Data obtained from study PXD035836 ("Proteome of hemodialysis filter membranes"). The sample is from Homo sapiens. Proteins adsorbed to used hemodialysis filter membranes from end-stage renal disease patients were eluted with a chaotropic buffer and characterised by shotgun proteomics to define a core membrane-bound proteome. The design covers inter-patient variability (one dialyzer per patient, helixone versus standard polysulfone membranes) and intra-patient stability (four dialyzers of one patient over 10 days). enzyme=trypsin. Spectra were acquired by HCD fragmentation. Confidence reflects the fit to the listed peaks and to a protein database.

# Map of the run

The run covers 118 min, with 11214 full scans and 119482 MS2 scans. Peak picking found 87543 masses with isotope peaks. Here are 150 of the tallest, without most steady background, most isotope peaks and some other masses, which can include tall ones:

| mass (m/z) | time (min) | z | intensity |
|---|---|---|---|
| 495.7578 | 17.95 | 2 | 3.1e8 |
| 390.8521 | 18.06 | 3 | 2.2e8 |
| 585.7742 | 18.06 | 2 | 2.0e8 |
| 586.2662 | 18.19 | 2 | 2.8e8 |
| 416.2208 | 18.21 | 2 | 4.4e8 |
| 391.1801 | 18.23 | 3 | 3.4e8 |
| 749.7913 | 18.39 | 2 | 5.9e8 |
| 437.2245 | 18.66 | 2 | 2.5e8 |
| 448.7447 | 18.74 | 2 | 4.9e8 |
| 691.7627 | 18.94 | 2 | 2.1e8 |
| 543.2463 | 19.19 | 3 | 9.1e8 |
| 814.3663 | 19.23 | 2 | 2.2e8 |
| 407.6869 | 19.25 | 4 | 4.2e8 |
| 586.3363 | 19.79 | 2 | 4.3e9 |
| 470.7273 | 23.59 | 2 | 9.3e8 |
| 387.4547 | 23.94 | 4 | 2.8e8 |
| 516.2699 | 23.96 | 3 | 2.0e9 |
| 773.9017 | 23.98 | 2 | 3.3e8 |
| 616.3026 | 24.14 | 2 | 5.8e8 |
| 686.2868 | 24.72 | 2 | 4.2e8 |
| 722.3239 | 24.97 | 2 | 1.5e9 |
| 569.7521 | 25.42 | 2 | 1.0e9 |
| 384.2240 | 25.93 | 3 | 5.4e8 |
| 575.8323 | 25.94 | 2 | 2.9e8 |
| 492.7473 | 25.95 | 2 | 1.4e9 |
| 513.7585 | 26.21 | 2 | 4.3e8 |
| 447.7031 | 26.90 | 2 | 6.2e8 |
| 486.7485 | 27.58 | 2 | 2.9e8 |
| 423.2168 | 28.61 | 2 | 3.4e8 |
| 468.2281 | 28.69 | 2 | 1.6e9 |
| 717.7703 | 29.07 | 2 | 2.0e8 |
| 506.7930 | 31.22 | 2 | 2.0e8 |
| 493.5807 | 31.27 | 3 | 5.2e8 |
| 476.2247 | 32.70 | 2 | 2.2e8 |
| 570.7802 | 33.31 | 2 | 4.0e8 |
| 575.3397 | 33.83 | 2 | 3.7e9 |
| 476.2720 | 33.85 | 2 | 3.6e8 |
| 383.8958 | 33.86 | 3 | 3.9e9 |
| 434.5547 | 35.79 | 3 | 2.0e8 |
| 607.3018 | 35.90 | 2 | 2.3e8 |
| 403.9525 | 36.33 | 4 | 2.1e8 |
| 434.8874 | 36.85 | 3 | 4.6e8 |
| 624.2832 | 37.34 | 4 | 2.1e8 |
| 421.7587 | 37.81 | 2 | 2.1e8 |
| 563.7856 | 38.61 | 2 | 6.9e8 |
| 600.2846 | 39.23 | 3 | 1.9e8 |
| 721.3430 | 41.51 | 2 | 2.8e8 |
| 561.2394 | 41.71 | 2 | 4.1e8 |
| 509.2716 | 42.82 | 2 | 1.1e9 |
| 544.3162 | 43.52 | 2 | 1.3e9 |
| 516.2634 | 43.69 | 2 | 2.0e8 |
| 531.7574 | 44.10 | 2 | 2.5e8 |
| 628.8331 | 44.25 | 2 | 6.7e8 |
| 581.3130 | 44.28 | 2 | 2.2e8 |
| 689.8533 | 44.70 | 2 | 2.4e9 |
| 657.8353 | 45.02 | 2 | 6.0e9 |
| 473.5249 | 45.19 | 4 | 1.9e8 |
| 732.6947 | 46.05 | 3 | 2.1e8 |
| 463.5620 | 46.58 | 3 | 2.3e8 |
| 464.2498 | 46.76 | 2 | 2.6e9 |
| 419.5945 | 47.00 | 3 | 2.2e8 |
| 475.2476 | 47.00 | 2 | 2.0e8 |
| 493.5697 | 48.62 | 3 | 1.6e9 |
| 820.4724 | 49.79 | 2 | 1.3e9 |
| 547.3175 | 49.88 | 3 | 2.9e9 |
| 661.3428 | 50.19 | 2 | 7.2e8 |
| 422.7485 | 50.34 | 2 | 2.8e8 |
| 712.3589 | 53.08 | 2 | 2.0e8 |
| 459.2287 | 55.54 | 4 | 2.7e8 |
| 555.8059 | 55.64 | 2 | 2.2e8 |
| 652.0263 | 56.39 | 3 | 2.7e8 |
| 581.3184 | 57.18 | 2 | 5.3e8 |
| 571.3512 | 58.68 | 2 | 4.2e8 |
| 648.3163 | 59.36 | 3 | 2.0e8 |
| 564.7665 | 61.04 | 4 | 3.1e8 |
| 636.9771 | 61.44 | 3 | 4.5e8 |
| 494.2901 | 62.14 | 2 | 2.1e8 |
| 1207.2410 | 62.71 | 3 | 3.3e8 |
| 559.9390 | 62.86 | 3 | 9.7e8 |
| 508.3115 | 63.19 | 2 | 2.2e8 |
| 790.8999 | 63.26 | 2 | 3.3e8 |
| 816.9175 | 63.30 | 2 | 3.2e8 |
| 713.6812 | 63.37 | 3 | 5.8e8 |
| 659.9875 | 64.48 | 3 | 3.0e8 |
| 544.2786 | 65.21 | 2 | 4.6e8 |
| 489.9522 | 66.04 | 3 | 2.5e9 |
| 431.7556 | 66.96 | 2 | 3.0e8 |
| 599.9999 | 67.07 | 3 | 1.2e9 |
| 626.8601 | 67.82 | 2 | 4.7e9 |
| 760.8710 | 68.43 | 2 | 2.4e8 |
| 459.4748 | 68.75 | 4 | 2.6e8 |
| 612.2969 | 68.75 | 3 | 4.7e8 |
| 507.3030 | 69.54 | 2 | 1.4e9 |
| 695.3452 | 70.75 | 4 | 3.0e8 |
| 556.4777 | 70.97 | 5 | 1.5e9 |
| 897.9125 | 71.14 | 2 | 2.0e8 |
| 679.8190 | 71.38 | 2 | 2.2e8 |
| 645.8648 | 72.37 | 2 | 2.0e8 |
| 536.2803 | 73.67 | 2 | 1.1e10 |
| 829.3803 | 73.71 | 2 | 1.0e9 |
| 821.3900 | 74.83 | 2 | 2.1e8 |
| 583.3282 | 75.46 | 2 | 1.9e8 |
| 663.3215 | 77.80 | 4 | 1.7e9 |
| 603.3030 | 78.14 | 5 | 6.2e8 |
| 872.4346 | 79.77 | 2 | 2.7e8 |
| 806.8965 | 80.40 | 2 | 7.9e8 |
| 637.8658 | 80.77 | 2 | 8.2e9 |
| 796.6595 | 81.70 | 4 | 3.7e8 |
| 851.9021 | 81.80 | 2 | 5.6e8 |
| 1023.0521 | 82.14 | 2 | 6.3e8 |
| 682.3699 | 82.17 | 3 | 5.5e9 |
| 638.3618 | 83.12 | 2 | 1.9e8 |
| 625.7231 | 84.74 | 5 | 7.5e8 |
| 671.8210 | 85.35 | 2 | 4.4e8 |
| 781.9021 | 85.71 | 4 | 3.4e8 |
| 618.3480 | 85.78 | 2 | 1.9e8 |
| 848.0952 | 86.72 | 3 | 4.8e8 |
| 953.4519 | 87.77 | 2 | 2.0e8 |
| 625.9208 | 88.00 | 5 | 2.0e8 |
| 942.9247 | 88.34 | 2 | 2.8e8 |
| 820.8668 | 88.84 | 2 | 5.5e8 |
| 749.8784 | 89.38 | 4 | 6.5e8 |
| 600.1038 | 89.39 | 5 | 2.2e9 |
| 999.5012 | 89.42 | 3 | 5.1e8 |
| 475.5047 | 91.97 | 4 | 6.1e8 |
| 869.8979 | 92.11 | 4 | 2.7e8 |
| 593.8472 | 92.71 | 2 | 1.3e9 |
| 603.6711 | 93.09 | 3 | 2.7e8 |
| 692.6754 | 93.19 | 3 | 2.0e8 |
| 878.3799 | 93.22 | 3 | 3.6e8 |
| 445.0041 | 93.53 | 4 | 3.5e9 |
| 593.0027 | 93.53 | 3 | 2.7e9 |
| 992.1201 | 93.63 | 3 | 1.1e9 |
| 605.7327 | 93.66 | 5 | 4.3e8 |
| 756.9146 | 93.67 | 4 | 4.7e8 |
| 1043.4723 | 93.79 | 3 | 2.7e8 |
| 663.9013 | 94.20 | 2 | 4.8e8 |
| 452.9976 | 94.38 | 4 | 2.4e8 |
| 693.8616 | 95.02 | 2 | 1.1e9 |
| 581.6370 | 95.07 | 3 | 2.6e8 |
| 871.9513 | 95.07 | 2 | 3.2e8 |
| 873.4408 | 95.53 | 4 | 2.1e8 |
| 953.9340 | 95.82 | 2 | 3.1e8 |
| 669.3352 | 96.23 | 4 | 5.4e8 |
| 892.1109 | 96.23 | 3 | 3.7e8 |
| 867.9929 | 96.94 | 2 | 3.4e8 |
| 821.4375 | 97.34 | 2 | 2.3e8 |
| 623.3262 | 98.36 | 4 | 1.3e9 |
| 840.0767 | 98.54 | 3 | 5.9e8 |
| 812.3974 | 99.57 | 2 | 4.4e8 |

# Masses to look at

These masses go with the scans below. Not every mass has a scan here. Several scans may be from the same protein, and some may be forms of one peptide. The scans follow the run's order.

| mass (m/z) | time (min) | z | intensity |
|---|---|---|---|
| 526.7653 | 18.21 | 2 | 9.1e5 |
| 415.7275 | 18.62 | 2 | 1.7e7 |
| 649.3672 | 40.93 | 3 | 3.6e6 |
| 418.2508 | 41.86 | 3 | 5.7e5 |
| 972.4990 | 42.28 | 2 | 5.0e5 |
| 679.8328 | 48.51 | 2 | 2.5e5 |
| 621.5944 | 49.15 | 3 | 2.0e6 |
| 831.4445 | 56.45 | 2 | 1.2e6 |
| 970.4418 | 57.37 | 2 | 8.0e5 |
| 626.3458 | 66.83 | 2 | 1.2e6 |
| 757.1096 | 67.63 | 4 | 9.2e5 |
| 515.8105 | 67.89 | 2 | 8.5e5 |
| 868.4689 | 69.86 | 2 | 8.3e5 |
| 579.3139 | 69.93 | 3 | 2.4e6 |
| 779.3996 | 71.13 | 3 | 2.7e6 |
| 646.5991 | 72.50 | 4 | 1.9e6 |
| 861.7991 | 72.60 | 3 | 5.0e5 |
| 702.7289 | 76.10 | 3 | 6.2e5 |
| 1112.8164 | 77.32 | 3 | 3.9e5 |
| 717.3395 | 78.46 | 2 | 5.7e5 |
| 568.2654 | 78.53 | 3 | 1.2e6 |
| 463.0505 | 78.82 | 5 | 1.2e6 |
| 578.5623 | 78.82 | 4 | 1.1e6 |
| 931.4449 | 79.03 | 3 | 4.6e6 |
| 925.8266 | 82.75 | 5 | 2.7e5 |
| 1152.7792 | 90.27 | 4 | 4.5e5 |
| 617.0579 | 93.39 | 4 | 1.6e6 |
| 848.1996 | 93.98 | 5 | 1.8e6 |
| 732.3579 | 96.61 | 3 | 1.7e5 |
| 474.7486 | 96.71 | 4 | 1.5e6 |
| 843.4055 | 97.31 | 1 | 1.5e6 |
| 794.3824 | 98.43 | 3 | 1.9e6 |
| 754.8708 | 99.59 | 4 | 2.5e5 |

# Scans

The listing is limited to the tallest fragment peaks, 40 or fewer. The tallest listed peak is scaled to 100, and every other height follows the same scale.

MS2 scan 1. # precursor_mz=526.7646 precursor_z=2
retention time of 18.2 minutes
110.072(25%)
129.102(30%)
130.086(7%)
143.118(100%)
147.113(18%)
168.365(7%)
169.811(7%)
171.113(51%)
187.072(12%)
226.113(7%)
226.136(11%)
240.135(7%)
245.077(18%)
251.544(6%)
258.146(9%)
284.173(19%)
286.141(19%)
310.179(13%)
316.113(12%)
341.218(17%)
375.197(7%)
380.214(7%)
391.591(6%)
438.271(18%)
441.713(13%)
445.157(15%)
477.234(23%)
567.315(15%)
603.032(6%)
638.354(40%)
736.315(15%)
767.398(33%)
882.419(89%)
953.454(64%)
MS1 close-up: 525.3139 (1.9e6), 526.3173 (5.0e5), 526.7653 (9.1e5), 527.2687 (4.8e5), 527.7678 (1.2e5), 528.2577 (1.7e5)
Proposed peptide: VADEAEKYK - very high
Peak annotations: 129.102 is y1-18; 130.086 is y1-17; 143.118 is a2; 147.113 is y1; 171.113 is b2; 187.072 is int. AD; 245.077 is int. DE; 258.146 is a3; 286.141 is b3; 310.179 is y2; 316.113 is int. ADE; 375.197 is y6-18^2; 438.271 is y3; 441.713 is y7^2; 445.157 is int. DEAE; 477.234 is y8^2; 567.315 is y4; 638.354 is y5; 767.398 is y6; 882.419 is y7; 953.454 is y8

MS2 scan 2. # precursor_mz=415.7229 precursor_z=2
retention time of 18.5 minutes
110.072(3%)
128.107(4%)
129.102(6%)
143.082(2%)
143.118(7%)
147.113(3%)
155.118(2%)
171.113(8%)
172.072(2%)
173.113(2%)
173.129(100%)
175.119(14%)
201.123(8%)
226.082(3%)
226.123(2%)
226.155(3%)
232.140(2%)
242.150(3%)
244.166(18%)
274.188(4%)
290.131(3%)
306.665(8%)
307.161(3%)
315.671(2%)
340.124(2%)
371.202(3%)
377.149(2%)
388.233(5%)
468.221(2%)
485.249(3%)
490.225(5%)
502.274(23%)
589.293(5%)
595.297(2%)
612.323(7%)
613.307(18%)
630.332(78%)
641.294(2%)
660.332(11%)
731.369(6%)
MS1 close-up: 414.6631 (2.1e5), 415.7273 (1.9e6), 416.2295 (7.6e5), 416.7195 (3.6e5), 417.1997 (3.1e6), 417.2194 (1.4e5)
Proposed peptide: VAAVEEGR - very high
Peak annotations: 143.118 is a2; 171.113 is b2; 175.119 is y1; 232.140 is y2; 242.150 is b3; 490.225 is y4; 589.293 is y5; 660.332 is y6; 731.369 is y7

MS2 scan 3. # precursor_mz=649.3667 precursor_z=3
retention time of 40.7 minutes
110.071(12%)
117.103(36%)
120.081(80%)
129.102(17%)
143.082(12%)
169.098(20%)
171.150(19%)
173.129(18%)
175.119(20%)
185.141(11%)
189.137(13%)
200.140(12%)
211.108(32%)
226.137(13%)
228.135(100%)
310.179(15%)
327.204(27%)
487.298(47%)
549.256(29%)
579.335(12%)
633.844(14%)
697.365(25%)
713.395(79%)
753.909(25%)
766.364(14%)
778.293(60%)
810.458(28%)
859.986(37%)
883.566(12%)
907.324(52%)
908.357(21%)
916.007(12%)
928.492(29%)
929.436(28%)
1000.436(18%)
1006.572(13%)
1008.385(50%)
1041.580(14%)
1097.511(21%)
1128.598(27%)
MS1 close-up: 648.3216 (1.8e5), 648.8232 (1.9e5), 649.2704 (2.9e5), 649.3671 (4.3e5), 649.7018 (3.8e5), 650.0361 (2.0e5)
Proposed peptide: VQVLLGAHSLSQPEPSKR - very high
Peak annotations: 110.071 is H immonium; 175.119 is y1; 200.140 is a2; 211.108 is b2-17; 228.135 is b2; 310.179 is b3-17; 327.204 is b3; 487.298 is y4; 697.365 is y13^2; 713.395 is y6; 753.909 is y14^2; 810.458 is y15^2; 859.986 is y16^2; 928.492 is y8; 1041.580 is y9; 1128.598 is y10

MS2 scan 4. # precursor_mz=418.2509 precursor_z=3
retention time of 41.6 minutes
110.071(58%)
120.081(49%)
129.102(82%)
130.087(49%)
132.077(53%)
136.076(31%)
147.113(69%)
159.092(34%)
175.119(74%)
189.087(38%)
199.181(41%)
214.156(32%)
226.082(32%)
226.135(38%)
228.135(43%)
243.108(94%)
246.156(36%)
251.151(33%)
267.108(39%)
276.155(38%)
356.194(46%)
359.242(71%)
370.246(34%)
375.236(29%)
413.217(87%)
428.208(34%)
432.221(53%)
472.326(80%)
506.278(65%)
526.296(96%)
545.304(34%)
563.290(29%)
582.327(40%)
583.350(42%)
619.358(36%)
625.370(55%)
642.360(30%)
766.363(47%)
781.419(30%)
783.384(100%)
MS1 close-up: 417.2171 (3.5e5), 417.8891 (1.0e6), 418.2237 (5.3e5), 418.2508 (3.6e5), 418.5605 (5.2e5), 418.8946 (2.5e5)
Proposed peptide: KQLPDAQLLAR - very high
Peak annotations: 120.081 is b2-18^2; 175.119 is y1; 246.156 is y2; 359.242 is y3; 370.246 is b3; 472.326 is y4; 582.327 is b5; 781.419 is b7

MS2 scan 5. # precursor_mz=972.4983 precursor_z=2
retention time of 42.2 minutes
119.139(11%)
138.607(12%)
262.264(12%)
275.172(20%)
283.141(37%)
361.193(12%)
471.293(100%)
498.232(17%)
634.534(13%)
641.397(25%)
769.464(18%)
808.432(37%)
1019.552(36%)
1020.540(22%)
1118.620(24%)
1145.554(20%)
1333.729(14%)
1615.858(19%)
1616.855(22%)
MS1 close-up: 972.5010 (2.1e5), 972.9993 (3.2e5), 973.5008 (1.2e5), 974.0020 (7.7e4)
Proposed peptide: EAQPGQSQVSYQGLPVQK - high
Peak annotations: 275.172 is y2; 283.141 is int. QPG; 471.293 is y4; 498.232 is int. PGQSQ; 641.397 is y6; 769.464 is y7; 808.432 is y15^2; 1019.552 is y9; 1118.620 is y10; 1333.729 is y12; 1615.858 is y15; 1616.855 is y15+i

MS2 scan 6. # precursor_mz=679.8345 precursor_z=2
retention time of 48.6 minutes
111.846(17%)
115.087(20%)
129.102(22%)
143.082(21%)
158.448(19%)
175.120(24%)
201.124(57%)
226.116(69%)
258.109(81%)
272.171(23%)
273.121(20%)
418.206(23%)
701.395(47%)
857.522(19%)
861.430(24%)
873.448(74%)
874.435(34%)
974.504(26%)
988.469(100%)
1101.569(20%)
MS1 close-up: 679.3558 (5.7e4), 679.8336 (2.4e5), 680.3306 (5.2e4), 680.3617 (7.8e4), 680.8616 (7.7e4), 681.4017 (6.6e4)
Proposed peptide: AADIDGDGILNER - very high
Peak annotations: 115.087 is a2; 143.082 is b2; 175.120 is y1; 258.109 is b3; 418.206 is y3; 701.395 is y6; 873.448 is y8; 988.469 is y9

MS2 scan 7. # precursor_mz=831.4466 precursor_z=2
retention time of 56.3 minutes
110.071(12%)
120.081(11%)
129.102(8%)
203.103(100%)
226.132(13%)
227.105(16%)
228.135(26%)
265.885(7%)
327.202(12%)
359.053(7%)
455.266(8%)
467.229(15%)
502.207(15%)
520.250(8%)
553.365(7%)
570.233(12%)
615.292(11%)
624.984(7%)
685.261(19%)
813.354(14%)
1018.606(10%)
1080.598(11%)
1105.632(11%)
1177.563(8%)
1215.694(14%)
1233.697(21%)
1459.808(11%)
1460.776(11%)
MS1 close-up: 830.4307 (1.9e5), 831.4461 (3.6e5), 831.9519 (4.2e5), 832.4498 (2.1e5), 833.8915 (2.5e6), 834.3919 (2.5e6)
Against scan 3, this peptide measures about 284.20 Da lighter. Shared peaks include that scan's b2 and b3. Moved by the same mass: that scan's y4 to 203.103 (y2 here).
Proposed peptide: VQVLLGAHSLSQPEPS - high
Peak annotations: 110.071 is H immonium; 203.103 is y2; 227.105 is int. PE; 228.135 is b2; 327.202 is b3; 553.365 is b5; 1018.606 is b10; 1105.632 is b11; 1215.694 is b12-18; 1233.697 is b12; 1459.808 is b14

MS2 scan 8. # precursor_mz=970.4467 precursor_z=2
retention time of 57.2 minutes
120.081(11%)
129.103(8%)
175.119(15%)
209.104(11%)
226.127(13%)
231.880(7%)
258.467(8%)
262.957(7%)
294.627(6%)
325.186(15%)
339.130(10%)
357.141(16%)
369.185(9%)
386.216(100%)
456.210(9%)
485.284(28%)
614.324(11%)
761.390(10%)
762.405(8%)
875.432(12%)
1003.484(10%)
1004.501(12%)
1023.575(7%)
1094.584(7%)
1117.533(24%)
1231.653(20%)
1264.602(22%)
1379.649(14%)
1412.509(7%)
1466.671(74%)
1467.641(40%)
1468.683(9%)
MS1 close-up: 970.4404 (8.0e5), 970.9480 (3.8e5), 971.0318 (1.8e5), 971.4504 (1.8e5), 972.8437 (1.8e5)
Proposed peptide: EASSVSDFNQNFEVPNR - very high
Peak annotations: 120.081 is F immonium; 175.119 is y1; 357.141 is b4-18; 369.185 is y3-17; 386.216 is y3; 456.210 is b5-18; 485.284 is y4; 614.324 is y5; 761.390 is y6; 875.432 is y7; 1003.484 is y8; 1117.533 is y9; 1264.602 is y10; 1379.649 is y11; 1466.671 is y12

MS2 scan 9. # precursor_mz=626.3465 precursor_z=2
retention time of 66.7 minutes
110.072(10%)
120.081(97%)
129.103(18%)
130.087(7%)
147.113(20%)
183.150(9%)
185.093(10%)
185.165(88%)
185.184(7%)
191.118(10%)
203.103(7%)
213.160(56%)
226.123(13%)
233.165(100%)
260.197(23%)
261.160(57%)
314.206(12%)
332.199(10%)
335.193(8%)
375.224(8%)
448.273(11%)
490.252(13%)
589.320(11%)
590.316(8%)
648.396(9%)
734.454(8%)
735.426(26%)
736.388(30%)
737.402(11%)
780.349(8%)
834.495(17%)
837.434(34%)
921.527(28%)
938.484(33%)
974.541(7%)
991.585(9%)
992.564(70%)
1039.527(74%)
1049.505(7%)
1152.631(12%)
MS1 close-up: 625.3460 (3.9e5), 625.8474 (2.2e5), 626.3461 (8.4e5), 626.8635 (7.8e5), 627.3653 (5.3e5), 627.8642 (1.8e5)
Proposed peptide: VLTTTFVDDIK - very high
Peak annotations: 120.081 is F immonium; 129.103 is y1-18; 130.087 is y1-17; 147.113 is y1; 185.093 is int. TT-18; 185.165 is a2; 203.103 is int. TT; 213.160 is b2; 260.197 is y2; 314.206 is b3; 375.224 is y3; 490.252 is y4; 589.320 is y5; 736.388 is y6; 837.434 is y7; 938.484 is y8; 1039.527 is y9

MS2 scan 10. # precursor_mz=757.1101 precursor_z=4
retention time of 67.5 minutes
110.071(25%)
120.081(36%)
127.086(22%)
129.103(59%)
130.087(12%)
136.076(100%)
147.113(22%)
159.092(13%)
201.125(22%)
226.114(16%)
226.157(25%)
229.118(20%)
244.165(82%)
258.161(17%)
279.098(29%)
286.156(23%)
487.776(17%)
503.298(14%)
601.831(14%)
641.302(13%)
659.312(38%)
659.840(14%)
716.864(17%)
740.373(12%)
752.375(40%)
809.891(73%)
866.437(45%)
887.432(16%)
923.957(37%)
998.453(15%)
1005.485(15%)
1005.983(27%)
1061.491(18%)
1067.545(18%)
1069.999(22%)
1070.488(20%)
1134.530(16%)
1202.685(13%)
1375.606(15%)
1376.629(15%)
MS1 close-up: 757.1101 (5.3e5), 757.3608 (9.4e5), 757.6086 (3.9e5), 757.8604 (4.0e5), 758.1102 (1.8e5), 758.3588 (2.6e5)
Proposed peptide: VWTSGQVEEYDLDADDIN[Deamidated]SRVEMKPK - high
Peak annotations: 129.103 is y1-18; 130.087 is y1-17; 136.076 is Y immonium; 147.113 is y1; 159.092 is W immonium; 201.125 is int. VE-28; 226.157 is y2-18; 229.118 is int. VE; 244.165 is y2; 258.161 is a2; 279.098 is int. YD; 286.156 is b2; 487.776 is y8^2; 503.298 is y4; 601.831 is y10^2; 641.302 is b6-18; 659.312 is b6; 716.864 is y12^2; 740.373 is b7-18; 752.375 is y13^2; 809.891 is y14^2; 866.437 is y15^2; 887.432 is b8; 923.957 is y16^2; 998.453 is b9-18; 1005.485 is y17^2; 1005.983 is y17^2+i; 1061.491 is y18-17^2; 1069.999 is y18^2; 1134.530 is y19^2

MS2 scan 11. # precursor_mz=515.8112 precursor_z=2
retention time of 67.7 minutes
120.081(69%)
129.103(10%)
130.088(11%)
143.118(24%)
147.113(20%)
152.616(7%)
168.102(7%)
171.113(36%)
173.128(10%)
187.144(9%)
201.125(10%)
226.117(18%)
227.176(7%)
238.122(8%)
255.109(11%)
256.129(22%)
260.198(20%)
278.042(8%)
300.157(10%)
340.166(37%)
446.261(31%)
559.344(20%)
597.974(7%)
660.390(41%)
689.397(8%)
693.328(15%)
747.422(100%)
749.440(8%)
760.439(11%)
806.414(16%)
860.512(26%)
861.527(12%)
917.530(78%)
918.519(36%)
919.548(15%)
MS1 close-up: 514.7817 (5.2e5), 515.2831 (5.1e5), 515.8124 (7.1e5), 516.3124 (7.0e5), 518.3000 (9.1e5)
Proposed peptide: LGLSTLGELK - very high
Peak annotations: 129.103 is y1-18; 130.088 is y1-17; 143.118 is a2; 147.113 is y1; 171.113 is b2; 173.128 is int. LS-28; 201.125 is int. LS; 260.198 is y2; 300.157 is int. LGE; 446.261 is y4; 559.344 is y5; 660.390 is y6; 747.422 is y7; 860.512 is y8; 917.530 is y9

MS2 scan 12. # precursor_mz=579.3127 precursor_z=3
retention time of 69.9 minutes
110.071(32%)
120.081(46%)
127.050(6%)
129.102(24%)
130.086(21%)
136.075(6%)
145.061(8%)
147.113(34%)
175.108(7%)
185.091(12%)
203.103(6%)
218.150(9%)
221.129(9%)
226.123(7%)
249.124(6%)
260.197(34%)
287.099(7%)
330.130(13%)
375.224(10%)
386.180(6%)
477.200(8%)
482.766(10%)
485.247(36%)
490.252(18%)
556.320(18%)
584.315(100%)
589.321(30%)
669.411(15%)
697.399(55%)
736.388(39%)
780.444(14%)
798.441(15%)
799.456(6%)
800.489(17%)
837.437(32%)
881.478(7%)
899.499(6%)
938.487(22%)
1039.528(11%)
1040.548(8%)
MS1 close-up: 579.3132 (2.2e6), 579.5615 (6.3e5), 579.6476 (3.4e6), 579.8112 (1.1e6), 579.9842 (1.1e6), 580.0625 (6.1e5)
Against scan 9, this peptide measures about 484.24 Da heavier. The peaks in common include scan 9's y2, y3, y4, y5, y6, y7, y8 and y9. Shifted by that mass: scan 9's b2 to 697.399 (b6 here), b3 to 798.441 (b7 here).
Proposed peptide: NRDVVLTTTFVDDIK - very high
Peak annotations: 120.081 is F immonium; 129.102 is y1-18; 130.086 is y1-17; 147.113 is y1; 175.108 is int. TT-28; 185.091 is int. TT-18; 203.103 is int. TT; 221.129 is int. TF-28; 249.124 is int. TF; 260.197 is y2; 330.130 is int. VDD; 375.224 is y3; 386.180 is b3; 477.200 is int. FVDD; 485.247 is b4; 490.252 is y4; 556.320 is a5; 584.315 is b5; 589.321 is y5; 697.399 is b6; 736.388 is y6; 780.444 is b7-18; 798.441 is b7; 837.437 is y7; 881.478 is b8-18; 899.499 is b8; 938.487 is y8; 1039.528 is y9

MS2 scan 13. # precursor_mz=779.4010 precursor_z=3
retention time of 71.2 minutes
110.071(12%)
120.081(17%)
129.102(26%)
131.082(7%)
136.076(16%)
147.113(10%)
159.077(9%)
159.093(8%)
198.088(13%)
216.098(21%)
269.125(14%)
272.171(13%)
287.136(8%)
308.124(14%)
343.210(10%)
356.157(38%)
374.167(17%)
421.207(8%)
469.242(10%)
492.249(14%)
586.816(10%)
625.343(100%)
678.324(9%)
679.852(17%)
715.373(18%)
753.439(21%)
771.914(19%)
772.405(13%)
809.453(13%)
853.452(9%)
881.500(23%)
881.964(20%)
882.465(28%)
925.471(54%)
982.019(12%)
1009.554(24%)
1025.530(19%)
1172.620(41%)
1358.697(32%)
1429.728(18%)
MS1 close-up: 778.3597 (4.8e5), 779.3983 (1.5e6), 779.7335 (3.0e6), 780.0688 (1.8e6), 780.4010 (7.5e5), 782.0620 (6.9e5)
Proposed peptide: ASQGISSYLAWYQQKPGK[Formyl]APK - very low; or ASQGISSYLAWYQQK[Formyl]PGKAPK - very low
Same sequence; the site is what is uncertain.
Peak annotations, taking the likeliest candidate: 131.082 is a2; 136.076 is Y immonium; 147.113 is y1; 159.077 is b2; 159.093 is W immonium; 269.125 is b3-18; 287.136 is b3; 586.816 is y10^2; 679.852 is y11^2; 715.373 is y12^2; 753.439 is y7; 771.914 is y13^2; 853.452 is y14^2; 881.500 is y8; 1009.554 is y9; 1025.530 is y18^2; 1172.620 is y10; 1358.697 is y11; 1429.728 is y12

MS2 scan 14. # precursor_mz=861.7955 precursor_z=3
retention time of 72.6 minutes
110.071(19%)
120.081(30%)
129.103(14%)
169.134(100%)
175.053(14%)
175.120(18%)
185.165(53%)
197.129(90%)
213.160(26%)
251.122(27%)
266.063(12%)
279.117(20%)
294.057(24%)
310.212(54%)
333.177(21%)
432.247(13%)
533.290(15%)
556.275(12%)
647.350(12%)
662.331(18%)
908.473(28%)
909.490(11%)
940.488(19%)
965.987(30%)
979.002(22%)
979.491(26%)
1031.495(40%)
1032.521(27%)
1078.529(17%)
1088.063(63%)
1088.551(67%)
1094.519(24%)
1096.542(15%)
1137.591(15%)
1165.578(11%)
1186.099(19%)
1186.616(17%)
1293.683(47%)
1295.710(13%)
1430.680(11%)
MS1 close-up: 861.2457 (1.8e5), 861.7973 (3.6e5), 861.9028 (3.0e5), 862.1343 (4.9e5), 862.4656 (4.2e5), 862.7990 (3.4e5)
Proposed peptide: VLPVLMDGIQSHPQKPFYTVGEK - very high
Peak annotations: 110.071 is H immonium; 120.081 is F immonium; 129.103 is y1-18; 169.134 is int. PV-28; 185.165 is a2; 197.129 is int. PV; 213.160 is b2; 310.212 is b3; 333.177 is y3; 432.247 is y4; 533.290 is y5; 647.350 is y11^2; 908.473 is y16^2; 940.488 is y8; 965.987 is y17^2; 1031.495 is y18^2; 1088.063 is y19^2; 1137.591 is y20^2; 1186.099 is y21^2; 1293.683 is y11

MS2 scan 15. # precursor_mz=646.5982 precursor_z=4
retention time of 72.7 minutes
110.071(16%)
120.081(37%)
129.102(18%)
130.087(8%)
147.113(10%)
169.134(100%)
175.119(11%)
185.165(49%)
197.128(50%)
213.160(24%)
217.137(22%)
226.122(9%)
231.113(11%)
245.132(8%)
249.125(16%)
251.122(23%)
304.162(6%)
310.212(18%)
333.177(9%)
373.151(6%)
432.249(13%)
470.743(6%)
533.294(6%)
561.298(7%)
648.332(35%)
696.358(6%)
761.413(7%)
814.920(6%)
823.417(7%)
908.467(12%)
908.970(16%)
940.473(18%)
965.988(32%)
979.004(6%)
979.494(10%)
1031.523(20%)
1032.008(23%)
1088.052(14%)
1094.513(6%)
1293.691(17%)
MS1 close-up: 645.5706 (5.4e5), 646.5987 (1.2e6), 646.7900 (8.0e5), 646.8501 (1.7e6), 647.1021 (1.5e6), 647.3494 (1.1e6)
Same neutral mass as scan 14, at another charge and at about the same time. Shared peaks include that scan's y3, y4, y5, y8, y11, y16^2, y17^2 and y19^2.
Proposed peptide: VLPVLMDGIQSHPQKPFYTVGEK - very high
Peak annotations: 110.071 is H immonium; 120.081 is F immonium; 129.102 is y1-18; 130.087 is y1-17; 147.113 is y1; 169.134 is int. PV-28; 185.165 is a2; 197.128 is int. PV; 213.160 is b2; 217.137 is int. LM-28; 245.132 is int. LM; 310.212 is b3; 333.177 is y3; 432.249 is y4; 470.743 is y8^2; 533.294 is y5; 696.358 is y6; 823.417 is y14^2; 908.467 is y16^2; 908.970 is y16^2+i; 940.473 is y8; 965.988 is y17^2; 1088.052 is y19^2; 1293.691 is y11

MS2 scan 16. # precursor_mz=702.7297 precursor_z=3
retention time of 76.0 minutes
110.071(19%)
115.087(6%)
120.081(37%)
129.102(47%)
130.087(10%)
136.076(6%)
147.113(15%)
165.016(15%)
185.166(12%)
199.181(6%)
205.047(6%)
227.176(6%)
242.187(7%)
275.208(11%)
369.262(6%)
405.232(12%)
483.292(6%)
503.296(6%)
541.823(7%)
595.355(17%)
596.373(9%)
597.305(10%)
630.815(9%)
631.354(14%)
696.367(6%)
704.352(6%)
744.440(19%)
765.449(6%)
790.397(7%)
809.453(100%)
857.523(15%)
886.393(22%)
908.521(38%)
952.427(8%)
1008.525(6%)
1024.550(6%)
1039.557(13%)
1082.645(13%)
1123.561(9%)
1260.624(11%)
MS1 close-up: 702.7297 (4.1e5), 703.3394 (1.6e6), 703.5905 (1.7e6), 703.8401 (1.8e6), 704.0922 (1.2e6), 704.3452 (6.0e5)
Proposed peptide: LLQQLGQENPQLLQQISR - high
Peak annotations: 199.181 is a2; 227.176 is b2; 483.292 is b4; 503.296 is y4; 541.823 is y9^2; 596.373 is b5; 631.354 is y5; 744.440 is y6; 857.523 is y7; 1024.550 is b9; 1082.645 is y9

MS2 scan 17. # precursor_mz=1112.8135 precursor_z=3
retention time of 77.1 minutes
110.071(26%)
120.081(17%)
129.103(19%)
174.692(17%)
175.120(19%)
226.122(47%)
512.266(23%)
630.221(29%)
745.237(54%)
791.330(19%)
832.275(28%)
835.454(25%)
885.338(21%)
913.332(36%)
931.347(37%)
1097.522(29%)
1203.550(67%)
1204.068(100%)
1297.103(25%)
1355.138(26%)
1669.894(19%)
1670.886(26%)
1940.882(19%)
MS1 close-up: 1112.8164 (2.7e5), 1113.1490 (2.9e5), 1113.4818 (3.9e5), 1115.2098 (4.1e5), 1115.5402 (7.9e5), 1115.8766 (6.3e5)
Proposed peptide: DDFDHDSVPDIDDIC[Carbamidomethyl]PENVDISETDFRR - high
Peak annotations: 110.071 is H immonium; 120.081 is F immonium; 175.120 is y1; 512.266 is y8^2; 630.221 is b5; 745.237 is b6; 791.330 is b14-18^2; 832.275 is b7; 913.332 is b8-18; 931.347 is b8; 1097.522 is y18^2; 1203.550 is y20^2

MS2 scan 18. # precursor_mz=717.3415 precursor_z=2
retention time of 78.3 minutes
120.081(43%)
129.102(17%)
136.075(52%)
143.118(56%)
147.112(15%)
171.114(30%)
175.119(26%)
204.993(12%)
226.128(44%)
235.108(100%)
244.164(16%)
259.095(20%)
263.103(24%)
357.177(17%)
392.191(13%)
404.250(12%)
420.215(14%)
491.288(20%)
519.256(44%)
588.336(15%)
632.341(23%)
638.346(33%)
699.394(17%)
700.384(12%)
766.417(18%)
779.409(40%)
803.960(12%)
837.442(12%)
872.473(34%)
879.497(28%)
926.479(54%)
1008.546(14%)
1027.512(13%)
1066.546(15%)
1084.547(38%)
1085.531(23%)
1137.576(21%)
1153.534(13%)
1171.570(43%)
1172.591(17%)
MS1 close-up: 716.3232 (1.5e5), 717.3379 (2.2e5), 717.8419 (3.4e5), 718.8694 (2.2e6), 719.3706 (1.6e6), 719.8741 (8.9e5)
Proposed peptide: DFSGTFFINTER - very high
Peak annotations: 120.081 is F immonium; 175.119 is y1; 235.108 is a2; 263.103 is b2; 519.256 is y4; 632.341 is y5; 779.409 is y6; 926.479 is y7; 1027.512 is y8; 1066.546 is y9-18; 1084.547 is y9; 1171.570 is y10

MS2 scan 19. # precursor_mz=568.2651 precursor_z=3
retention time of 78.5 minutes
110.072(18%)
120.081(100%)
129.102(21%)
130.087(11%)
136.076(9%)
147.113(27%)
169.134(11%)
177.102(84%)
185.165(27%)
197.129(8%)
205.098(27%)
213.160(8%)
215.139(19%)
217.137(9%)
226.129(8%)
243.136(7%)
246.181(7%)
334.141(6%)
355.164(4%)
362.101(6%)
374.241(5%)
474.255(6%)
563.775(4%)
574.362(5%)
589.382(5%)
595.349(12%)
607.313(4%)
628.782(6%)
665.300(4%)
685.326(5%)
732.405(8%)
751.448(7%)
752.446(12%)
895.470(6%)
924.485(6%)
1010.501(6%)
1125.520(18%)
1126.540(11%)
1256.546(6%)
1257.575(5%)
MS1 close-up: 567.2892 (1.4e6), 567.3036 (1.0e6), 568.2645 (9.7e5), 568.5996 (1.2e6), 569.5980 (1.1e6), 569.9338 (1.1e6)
Proposed peptide: GFELMDDYHFTSIK - very high
Peak annotations: 110.072 is H immonium; 120.081 is F immonium; 129.102 is y1-18; 130.087 is y1-17; 136.076 is Y immonium; 147.113 is y1; 177.102 is a2; 205.098 is b2; 215.139 is int. EL-28; 243.136 is int. EL; 334.141 is b3; 362.101 is int. MDD; 595.349 is y5; 628.782 is y10^2; 685.326 is y11^2; 732.405 is y6; 895.470 is y7; 1010.501 is y8; 1125.520 is y9; 1256.546 is y10

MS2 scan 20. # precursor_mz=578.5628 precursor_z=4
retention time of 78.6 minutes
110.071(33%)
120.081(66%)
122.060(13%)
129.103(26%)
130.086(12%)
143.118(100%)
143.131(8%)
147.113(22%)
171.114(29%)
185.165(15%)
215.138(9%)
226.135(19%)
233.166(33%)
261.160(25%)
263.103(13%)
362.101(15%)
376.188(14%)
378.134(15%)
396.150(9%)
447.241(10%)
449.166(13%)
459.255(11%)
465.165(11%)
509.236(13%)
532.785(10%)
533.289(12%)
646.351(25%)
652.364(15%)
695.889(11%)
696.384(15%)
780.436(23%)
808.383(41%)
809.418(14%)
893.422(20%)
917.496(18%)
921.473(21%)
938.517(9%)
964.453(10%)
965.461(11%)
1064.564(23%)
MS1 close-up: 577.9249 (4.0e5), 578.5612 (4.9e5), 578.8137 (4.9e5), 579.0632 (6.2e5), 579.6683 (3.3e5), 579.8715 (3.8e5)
Proposed peptide: LEEHLEGIVNIFHQYSVRK - very high
Peak annotations: 110.071 is H immonium; 120.081 is F immonium; 129.103 is y1-18; 130.086 is y1-17; 143.118 is int. GI-28; 147.113 is y1; 171.114 is int. GI; 215.138 is a2; 233.166 is int. IF-28; 261.160 is int. IF; 376.188 is b6^2; 396.150 is int. EEH; 459.255 is y7^2; 509.236 is b4; 532.785 is y8^2; 533.289 is y8^2+i; 646.351 is y10^2; 695.889 is y11^2; 696.384 is y11^2+i; 780.436 is y6; 808.383 is b7; 917.496 is y7; 921.473 is b8; 1064.564 is y8

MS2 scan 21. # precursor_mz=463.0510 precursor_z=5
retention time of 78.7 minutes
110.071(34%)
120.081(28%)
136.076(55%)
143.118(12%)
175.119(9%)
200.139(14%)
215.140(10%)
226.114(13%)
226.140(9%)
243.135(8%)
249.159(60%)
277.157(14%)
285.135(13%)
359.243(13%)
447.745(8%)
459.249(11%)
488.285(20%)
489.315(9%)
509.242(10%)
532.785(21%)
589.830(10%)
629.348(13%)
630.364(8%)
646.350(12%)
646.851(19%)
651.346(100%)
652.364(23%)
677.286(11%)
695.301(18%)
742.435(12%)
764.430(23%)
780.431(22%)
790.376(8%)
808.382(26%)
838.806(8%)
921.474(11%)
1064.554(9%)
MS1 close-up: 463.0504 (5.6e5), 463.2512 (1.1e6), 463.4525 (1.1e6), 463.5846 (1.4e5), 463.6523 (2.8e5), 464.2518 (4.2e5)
Same neutral mass as scan 20, in a different charge state and at about the same time. Recurring here: that scan's b4, b7, b8, y6, y7^2, y8, y8^2 and y10^2.
Proposed peptide: LEEHLEGIVNIFHQYSVRK - very high
Peak annotations: 110.071 is H immonium; 120.081 is F immonium; 136.076 is Y immonium; 215.140 is a2; 243.135 is b2; 459.249 is y7^2; 489.315 is y4; 509.242 is b4; 532.785 is y8^2; 646.350 is y10^2; 646.851 is y10^2+i; 780.431 is y6; 790.376 is b7-18; 808.382 is b7; 921.474 is b8; 1064.554 is y8

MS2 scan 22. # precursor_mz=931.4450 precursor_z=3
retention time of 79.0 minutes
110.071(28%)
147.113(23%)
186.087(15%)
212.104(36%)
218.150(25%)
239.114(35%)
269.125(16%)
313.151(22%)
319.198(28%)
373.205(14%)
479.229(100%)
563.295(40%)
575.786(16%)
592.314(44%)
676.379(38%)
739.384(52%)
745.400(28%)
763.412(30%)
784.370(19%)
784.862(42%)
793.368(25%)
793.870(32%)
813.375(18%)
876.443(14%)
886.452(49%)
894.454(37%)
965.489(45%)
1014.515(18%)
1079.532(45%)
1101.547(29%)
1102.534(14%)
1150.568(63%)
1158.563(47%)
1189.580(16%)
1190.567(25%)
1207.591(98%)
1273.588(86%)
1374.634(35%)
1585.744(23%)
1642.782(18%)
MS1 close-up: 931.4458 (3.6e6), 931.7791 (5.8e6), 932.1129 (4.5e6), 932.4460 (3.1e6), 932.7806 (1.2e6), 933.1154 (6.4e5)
Proposed peptide: HTGPGILSMANAGPNTN[Deamidated]GSQFFIC[Carbamidomethyl]TAK - very high
Peak annotations: 110.071 is H immonium; 147.113 is y1; 186.087 is int. AN; 212.104 is int. PN; 218.150 is y2; 239.114 is b2; 269.125 is int. GPN; 313.151 is int. PNT; 319.198 is y3; 373.205 is b8-18^2; 479.229 is y4; 563.295 is b6; 575.786 is b12^2; 592.314 is y5; 676.379 is b7; 739.384 is y6; 745.400 is b8-18; 763.412 is b8; 784.370 is y14-18^2; 784.862 is y14-17^2; 793.368 is y14^2; 793.870 is y14^2+i; 813.375 is y15-17^2; 876.443 is b9-18; 886.452 is y7; 894.454 is b9; 965.489 is b10; 1014.515 is y8; 1079.532 is b11; 1101.547 is y9; 1150.568 is b12; 1158.563 is y10; 1189.580 is b13-18; 1190.567 is b13-17; 1207.591 is b13; 1273.588 is y11; 1374.634 is y12; 1585.744 is y14

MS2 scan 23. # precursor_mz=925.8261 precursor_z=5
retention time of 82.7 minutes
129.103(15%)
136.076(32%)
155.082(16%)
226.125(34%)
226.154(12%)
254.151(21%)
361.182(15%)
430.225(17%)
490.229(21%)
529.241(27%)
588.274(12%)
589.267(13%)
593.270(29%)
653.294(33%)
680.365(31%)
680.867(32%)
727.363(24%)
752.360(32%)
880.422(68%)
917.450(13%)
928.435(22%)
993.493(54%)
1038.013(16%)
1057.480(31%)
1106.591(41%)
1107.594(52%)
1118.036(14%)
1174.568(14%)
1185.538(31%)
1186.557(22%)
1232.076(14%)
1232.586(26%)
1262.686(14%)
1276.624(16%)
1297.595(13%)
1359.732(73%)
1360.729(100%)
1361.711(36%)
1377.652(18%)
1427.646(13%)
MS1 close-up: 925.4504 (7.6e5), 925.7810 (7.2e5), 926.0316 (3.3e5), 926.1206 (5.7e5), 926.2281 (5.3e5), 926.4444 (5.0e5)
Proposed peptide: C[Carbamidomethyl]IRPAESNEQIEETDVYQDLC[Carbamidomethyl]WEHLSDEYVC[Carbamidomethyl]SRPLVGK - high
Peak annotations: 129.103 is y1-18; 136.076 is Y immonium; 430.225 is b3; 529.241 is b9^2; 593.270 is b10^2; 727.363 is b6; 928.435 is b8; 1038.013 is y17^2; 1057.480 is b9; 1118.036 is y18^2; 1174.568 is y19^2; 1185.538 is b10; 1232.076 is y20^2; 1232.586 is y20^2+i; 1377.652 is y22^2; 1427.646 is b12

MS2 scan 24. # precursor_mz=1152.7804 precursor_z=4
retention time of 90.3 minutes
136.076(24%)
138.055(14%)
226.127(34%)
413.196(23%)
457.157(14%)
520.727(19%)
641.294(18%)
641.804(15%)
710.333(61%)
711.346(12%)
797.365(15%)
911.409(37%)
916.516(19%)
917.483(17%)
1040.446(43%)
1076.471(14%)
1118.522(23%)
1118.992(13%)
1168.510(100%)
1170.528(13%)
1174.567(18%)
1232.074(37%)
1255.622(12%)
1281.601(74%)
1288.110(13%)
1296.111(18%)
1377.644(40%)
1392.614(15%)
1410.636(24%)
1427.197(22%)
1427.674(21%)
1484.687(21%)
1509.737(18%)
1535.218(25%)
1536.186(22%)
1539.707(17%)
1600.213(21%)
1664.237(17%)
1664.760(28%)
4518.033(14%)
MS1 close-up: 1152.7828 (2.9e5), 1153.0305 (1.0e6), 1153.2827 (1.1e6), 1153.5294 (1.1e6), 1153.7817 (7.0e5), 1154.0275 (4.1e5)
Proposed peptide: C[Pyro-carbamidomethyl]IRPAESNEQIEETDVYQDLC[Carbamidomethyl]WEHLSDEYVC[Carbamidomethyl]SRPLVGK - low
Peak annotations: 136.076 is Y immonium; 413.196 is b3; 520.727 is b9^2; 641.294 is b11^2; 710.333 is b6; 797.365 is b7; 911.409 is b8; 916.516 is y8; 1040.446 is b9; 1168.510 is b10; 1174.567 is y19^2; 1232.074 is y20^2; 1281.601 is b11; 1296.111 is y21^2; 1377.644 is y22^2; 1392.614 is b12-18; 1410.636 is b12; 1427.197 is y23^2; 1484.687 is y24^2; 1509.737 is y13; 1535.218 is y25^2; 1664.237 is y27^2

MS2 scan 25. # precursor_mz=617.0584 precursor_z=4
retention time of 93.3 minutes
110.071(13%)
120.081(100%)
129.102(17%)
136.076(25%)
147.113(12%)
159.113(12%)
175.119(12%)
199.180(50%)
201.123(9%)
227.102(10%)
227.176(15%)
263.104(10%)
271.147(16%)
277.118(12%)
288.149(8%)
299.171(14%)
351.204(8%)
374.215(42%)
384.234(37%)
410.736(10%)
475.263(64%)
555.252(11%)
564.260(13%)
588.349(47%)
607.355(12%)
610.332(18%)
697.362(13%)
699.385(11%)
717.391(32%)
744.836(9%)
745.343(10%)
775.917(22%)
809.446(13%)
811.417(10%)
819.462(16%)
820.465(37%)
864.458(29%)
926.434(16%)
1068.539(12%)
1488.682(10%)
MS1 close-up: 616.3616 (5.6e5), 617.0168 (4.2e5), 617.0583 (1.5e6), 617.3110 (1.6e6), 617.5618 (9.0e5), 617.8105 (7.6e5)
Proposed peptide: NRIPESGGDNSVFDIFELTGAAR - very high
Peak annotations: 120.081 is F immonium; 175.119 is y1; 227.102 is int. PE; 263.104 is int. FD; 271.147 is b2; 277.118 is int. FE; 374.215 is y4; 384.234 is b3; 475.263 is y5; 555.252 is b11-18^2; 564.260 is b11^2; 588.349 is y6; 610.332 is b5; 697.362 is b6; 699.385 is y7-18; 717.391 is y7; 744.836 is b14^2; 745.343 is b14^2+i; 811.417 is b8; 864.458 is y8; 926.434 is b9; 1488.682 is b14

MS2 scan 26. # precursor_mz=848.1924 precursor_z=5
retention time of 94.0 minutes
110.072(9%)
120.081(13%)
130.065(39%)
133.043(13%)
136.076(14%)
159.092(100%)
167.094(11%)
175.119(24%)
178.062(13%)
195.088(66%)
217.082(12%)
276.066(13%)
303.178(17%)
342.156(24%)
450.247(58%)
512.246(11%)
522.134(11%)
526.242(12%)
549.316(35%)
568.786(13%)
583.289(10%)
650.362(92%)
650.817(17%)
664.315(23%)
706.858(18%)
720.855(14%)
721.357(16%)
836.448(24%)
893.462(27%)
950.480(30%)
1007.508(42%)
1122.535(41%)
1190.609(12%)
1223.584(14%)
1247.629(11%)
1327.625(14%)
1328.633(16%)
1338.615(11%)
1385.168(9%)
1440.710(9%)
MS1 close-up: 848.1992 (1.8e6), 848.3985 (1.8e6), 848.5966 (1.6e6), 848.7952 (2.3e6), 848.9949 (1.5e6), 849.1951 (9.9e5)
Proposed peptide: GYFLSGWHTIYLPDC[Carbamidomethyl]RPLTVLC[Carbamidomethyl]DMDTDGGGWTVFQR picked at isotope +3 - high
Peak annotations: 110.072 is H immonium; 120.081 is F immonium; 133.043 is C(cam) immonium; 136.076 is Y immonium; 159.092 is W immonium; 175.119 is y1; 217.082 is int. DT; 276.066 is int. DC[Carbamidomethyl]; 303.178 is y2; 450.247 is y3; 522.134 is int. C[Carbamidomethyl]DMD; 549.316 is y4; 650.362 is y5; 836.448 is y6; 893.462 is y7; 950.480 is y8; 1007.508 is y9; 1122.535 is y10; 1223.584 is y11; 1338.615 is y12

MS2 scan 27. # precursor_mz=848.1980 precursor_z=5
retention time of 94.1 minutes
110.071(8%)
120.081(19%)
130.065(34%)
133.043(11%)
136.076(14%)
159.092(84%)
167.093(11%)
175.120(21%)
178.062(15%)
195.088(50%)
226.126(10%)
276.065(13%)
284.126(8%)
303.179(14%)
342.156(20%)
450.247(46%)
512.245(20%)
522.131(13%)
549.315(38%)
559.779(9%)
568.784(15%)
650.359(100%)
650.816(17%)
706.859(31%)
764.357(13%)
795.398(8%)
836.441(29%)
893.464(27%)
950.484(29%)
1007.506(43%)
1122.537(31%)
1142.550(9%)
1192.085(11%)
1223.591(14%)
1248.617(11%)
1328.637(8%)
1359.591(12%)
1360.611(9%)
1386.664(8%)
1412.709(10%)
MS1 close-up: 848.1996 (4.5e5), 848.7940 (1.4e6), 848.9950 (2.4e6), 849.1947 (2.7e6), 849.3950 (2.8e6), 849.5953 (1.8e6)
Proposed peptide: GYFLSGWHTIYLPDC[Carbamidomethyl]RPLTVLC[Carbamidomethyl]DMDTDGGGWTVFQR picked at isotope +3 - high
Peak annotations: 110.071 is H immonium; 120.081 is F immonium; 133.043 is C(cam) immonium; 136.076 is Y immonium; 159.092 is W immonium; 175.120 is y1; 276.065 is int. DC[Carbamidomethyl]; 303.179 is y2; 450.247 is y3; 522.131 is int. C[Carbamidomethyl]DMD; 549.315 is y4; 650.359 is y5; 836.441 is y6; 893.464 is y7; 950.484 is y8; 1007.506 is y9; 1122.537 is y10; 1223.591 is y11

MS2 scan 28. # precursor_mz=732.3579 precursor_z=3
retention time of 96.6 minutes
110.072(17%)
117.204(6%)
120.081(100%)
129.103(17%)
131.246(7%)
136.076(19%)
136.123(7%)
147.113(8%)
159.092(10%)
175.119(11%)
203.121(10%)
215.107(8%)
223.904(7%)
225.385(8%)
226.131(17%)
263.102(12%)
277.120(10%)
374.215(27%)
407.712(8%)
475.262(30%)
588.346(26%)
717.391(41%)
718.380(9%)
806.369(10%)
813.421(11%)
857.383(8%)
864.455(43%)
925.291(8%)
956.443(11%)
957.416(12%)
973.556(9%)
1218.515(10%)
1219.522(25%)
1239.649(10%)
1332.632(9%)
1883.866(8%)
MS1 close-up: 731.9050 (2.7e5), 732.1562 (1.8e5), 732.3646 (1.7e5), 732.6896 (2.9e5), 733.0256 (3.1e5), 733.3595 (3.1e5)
Relative to scan 25, the neutral mass is about 270.15 Da lighter. The peaks in common include scan 25's y1, y4, y5, y6, y7 and y8. Moved by the same mass: that scan's b14 to 1218.515 (b12 here).
Proposed peptide: IPESGGDNSVFDIFELTGAAR - high
Peak annotations: 120.081 is F immonium; 175.119 is y1; 263.102 is int. FD; 277.120 is int. FE; 374.215 is y4; 475.262 is y5; 588.346 is y6; 717.391 is y7; 864.455 is y8; 956.443 is b10; 1218.515 is b12; 1239.649 is y11

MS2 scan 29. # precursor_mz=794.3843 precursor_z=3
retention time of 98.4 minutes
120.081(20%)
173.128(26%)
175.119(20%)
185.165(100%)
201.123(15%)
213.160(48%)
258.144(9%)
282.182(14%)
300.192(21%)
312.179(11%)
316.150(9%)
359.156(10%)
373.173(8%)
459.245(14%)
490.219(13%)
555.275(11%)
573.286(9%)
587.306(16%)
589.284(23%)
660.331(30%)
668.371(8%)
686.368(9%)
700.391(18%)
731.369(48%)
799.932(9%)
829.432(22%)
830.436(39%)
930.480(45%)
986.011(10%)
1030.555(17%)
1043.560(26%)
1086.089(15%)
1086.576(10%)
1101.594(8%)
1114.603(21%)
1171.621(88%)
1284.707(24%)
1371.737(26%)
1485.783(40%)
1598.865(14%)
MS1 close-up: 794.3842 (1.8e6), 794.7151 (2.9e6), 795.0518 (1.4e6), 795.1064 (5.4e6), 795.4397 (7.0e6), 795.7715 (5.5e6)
Relative to scan 2, this peptide measures about 1550.70 Da heavier. The peaks in common include that scan's y1, y6 and y7.
Proposed peptide: SAAEMVLSDDNFASIVAAVEEGR - high
Peak annotations: 120.081 is F immonium; 175.119 is y1; 316.150 is int. LSD; 359.156 is b4; 660.331 is y6; 731.369 is y7; 830.436 is y8; 1030.555 is y10; 1101.594 is y11
Probable co-eluting peptide: LVSLDSGLLNSLGALTELQFHR [z=3] - 213.160 is b2; 300.192 is b3; 312.179 is y2; 459.245 is y3; 587.306 is y4; 700.391 is y5; 829.432 is y6; 930.480 is y7; 1043.560 is y8; 1114.603 is y9; 1171.621 is y10; 1284.707 is y11; 1371.737 is y12; 1485.783 is y13; 1598.865 is y14

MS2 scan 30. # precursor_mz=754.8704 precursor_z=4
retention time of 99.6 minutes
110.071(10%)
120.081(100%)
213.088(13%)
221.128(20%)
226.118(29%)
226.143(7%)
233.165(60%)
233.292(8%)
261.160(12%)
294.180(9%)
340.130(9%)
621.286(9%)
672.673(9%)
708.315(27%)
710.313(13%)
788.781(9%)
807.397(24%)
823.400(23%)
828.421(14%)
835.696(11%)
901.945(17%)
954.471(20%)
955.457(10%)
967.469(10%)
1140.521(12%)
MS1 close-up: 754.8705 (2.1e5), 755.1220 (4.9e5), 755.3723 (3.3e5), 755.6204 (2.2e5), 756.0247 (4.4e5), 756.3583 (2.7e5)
Proposed peptide: FIPDPQGTNLMFAFFAQHFTHQFFK - high
Peak annotations: 110.071 is H immonium; 120.081 is F immonium; 213.088 is int. PD; 221.128 is y3^2; 226.118 is int. PQ; 233.165 is a2; 261.160 is b2; 294.180 is y2; 828.421 is y13^2; 901.945 is y14^2; 954.471 is y7; 967.469 is y15^2

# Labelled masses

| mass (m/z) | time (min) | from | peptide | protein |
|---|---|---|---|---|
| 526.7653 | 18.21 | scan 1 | VADEAEKYK | FCN1 |
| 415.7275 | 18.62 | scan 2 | VAAVEEGR | ATP2A3 (or a close relative) |
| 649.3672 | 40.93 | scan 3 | VQVLLGAHSLSQPEPSKR | CFD |
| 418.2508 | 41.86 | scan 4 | KQLPDAQLLAR | PTGS1 |
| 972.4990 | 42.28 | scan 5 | EAQPGQSQVSYQGLPVQK | LTBP1 |
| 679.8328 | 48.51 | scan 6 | AADIDGDGILNER | THBS1 |
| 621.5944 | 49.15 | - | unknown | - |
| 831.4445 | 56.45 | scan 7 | VQVLLGAHSLSQPEPS | CFD |
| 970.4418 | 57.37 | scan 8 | EASSVSDFNQNFEVPNR | MNDA |
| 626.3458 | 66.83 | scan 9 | VLTTTFVDDIK | C9 |
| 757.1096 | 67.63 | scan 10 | VWTSGQVEEYDLDADDIN[Deamidated]SRVEMKPK | AQP1 |
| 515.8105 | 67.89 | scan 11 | LGLSTLGELK | TPD52L2 |
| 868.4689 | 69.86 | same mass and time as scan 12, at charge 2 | NRDVVLTTTFVDDIK | C9 |
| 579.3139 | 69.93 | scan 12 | NRDVVLTTTFVDDIK | C9 |
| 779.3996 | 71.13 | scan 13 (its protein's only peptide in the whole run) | ASQGISSYLAWYQQKPGK[Formyl]APK (only a guess) | IGKV1-8 (or a close relative), if the peptide is right (rests on one peptide) |
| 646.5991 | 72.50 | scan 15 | VLPVLMDGIQSHPQKPFYTVGEK | C7 |
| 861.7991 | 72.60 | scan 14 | VLPVLMDGIQSHPQKPFYTVGEK | C7 |
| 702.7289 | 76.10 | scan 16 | LLQQLGQENPQLLQQISR | RAD23A |
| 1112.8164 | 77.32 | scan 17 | DDFDHDSVPDIDDIC[Carbamidomethyl]PENVDISETDFRR | THBS1 |
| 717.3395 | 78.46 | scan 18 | DFSGTFFINTER | THBS1 |
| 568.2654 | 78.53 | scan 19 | GFELMDDYHFTSIK | MNDA |
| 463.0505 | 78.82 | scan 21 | LEEHLEGIVNIFHQYSVRK | S100A12 |
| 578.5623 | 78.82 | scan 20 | LEEHLEGIVNIFHQYSVRK | S100A12 |
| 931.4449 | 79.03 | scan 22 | HTGPGILSMANAGPNTN[Deamidated]GSQFFIC[Carbamidomethyl]TAK | PPIA |
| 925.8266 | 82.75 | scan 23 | C[Carbamidomethyl]IRPAESNEQIEETDVYQDLC[Carbamidomethyl]WEHLSDEYVC[Carbamidomethyl]SRPLVGK | LTBP1 |
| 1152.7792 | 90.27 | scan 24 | C[Pyro-carbamidomethyl]IRPAESNEQIEETDVYQDLC[Carbamidomethyl]WEHLSDEYVC[Carbamidomethyl]SRPLVGK (only a guess) | LTBP1, if the peptide is right |
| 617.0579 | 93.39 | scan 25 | NRIPESGGDNSVFDIFELTGAAR | THBS1 |
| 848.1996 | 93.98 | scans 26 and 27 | GYFLSGWHTIYLPDC[Carbamidomethyl]RPLTVLC[Carbamidomethyl]DMDTDGGGWTVFQR picked at isotope +3 | FCN1 |
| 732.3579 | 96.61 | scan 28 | IPESGGDNSVFDIFELTGAAR | THBS1 |
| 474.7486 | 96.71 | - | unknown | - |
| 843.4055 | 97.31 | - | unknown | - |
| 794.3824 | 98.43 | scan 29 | SAAEMVLSDDNFASIVAAVEEGR | ATP2A3 |
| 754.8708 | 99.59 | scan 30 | FIPDPQGTNLMFAFFAQHFTHQFFK | PTGS1 |

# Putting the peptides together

- Scans 1, 26 and 27: 2 peptides of Ficolin-1 (FCN1, O00602). These scans cover residues 125-160 and 225-233 of its 326 residues.
- Scans 2 and 29: 2 peptides of Sarcoplasmic/endoplasmic reticulum calcium ATPase 3 (ATP2A3, Q93084). These scans cover residues 729-751 of its 999 residues. 1 of the peptides could also come from a close relative.
- Scans 3 and 7: 2 peptides of Complement factor D (CFD, P00746). These scans cover residues 76-93 of its 253 residues.
- Scans 4 and 30: 2 peptides of Prostaglandin G/H synthase 1 (PTGS1, P23219). These scans cover residues 168-178 and 186-210 of its 599 residues.
- Scans 5 and 23: 2 peptides of Latent-transforming growth factor beta-binding protein 1 (LTBP1, Q14766). These scans cover residues 513-530 and 1506-1543 of its 1721 residues. Scan 24 may belong here too.
- Scans 6, 17, 18, 25 and 28: 5 peptides of Thrombospondin-1 (THBS1, P07996). These scans cover residues 19-41, 798-810, 932-959 and 1007-1018 of its 1170 residues.
- Scans 8 and 19: 2 peptides of Myeloid cell nuclear differentiation antigen (MNDA, P41218). These scans cover residues 13-26 and 282-298 of its 407 residues.
- Scans 9 and 12: 2 peptides of Complement component C9 (C9, P02748). These scans cover residues 310-324 of its 559 residues.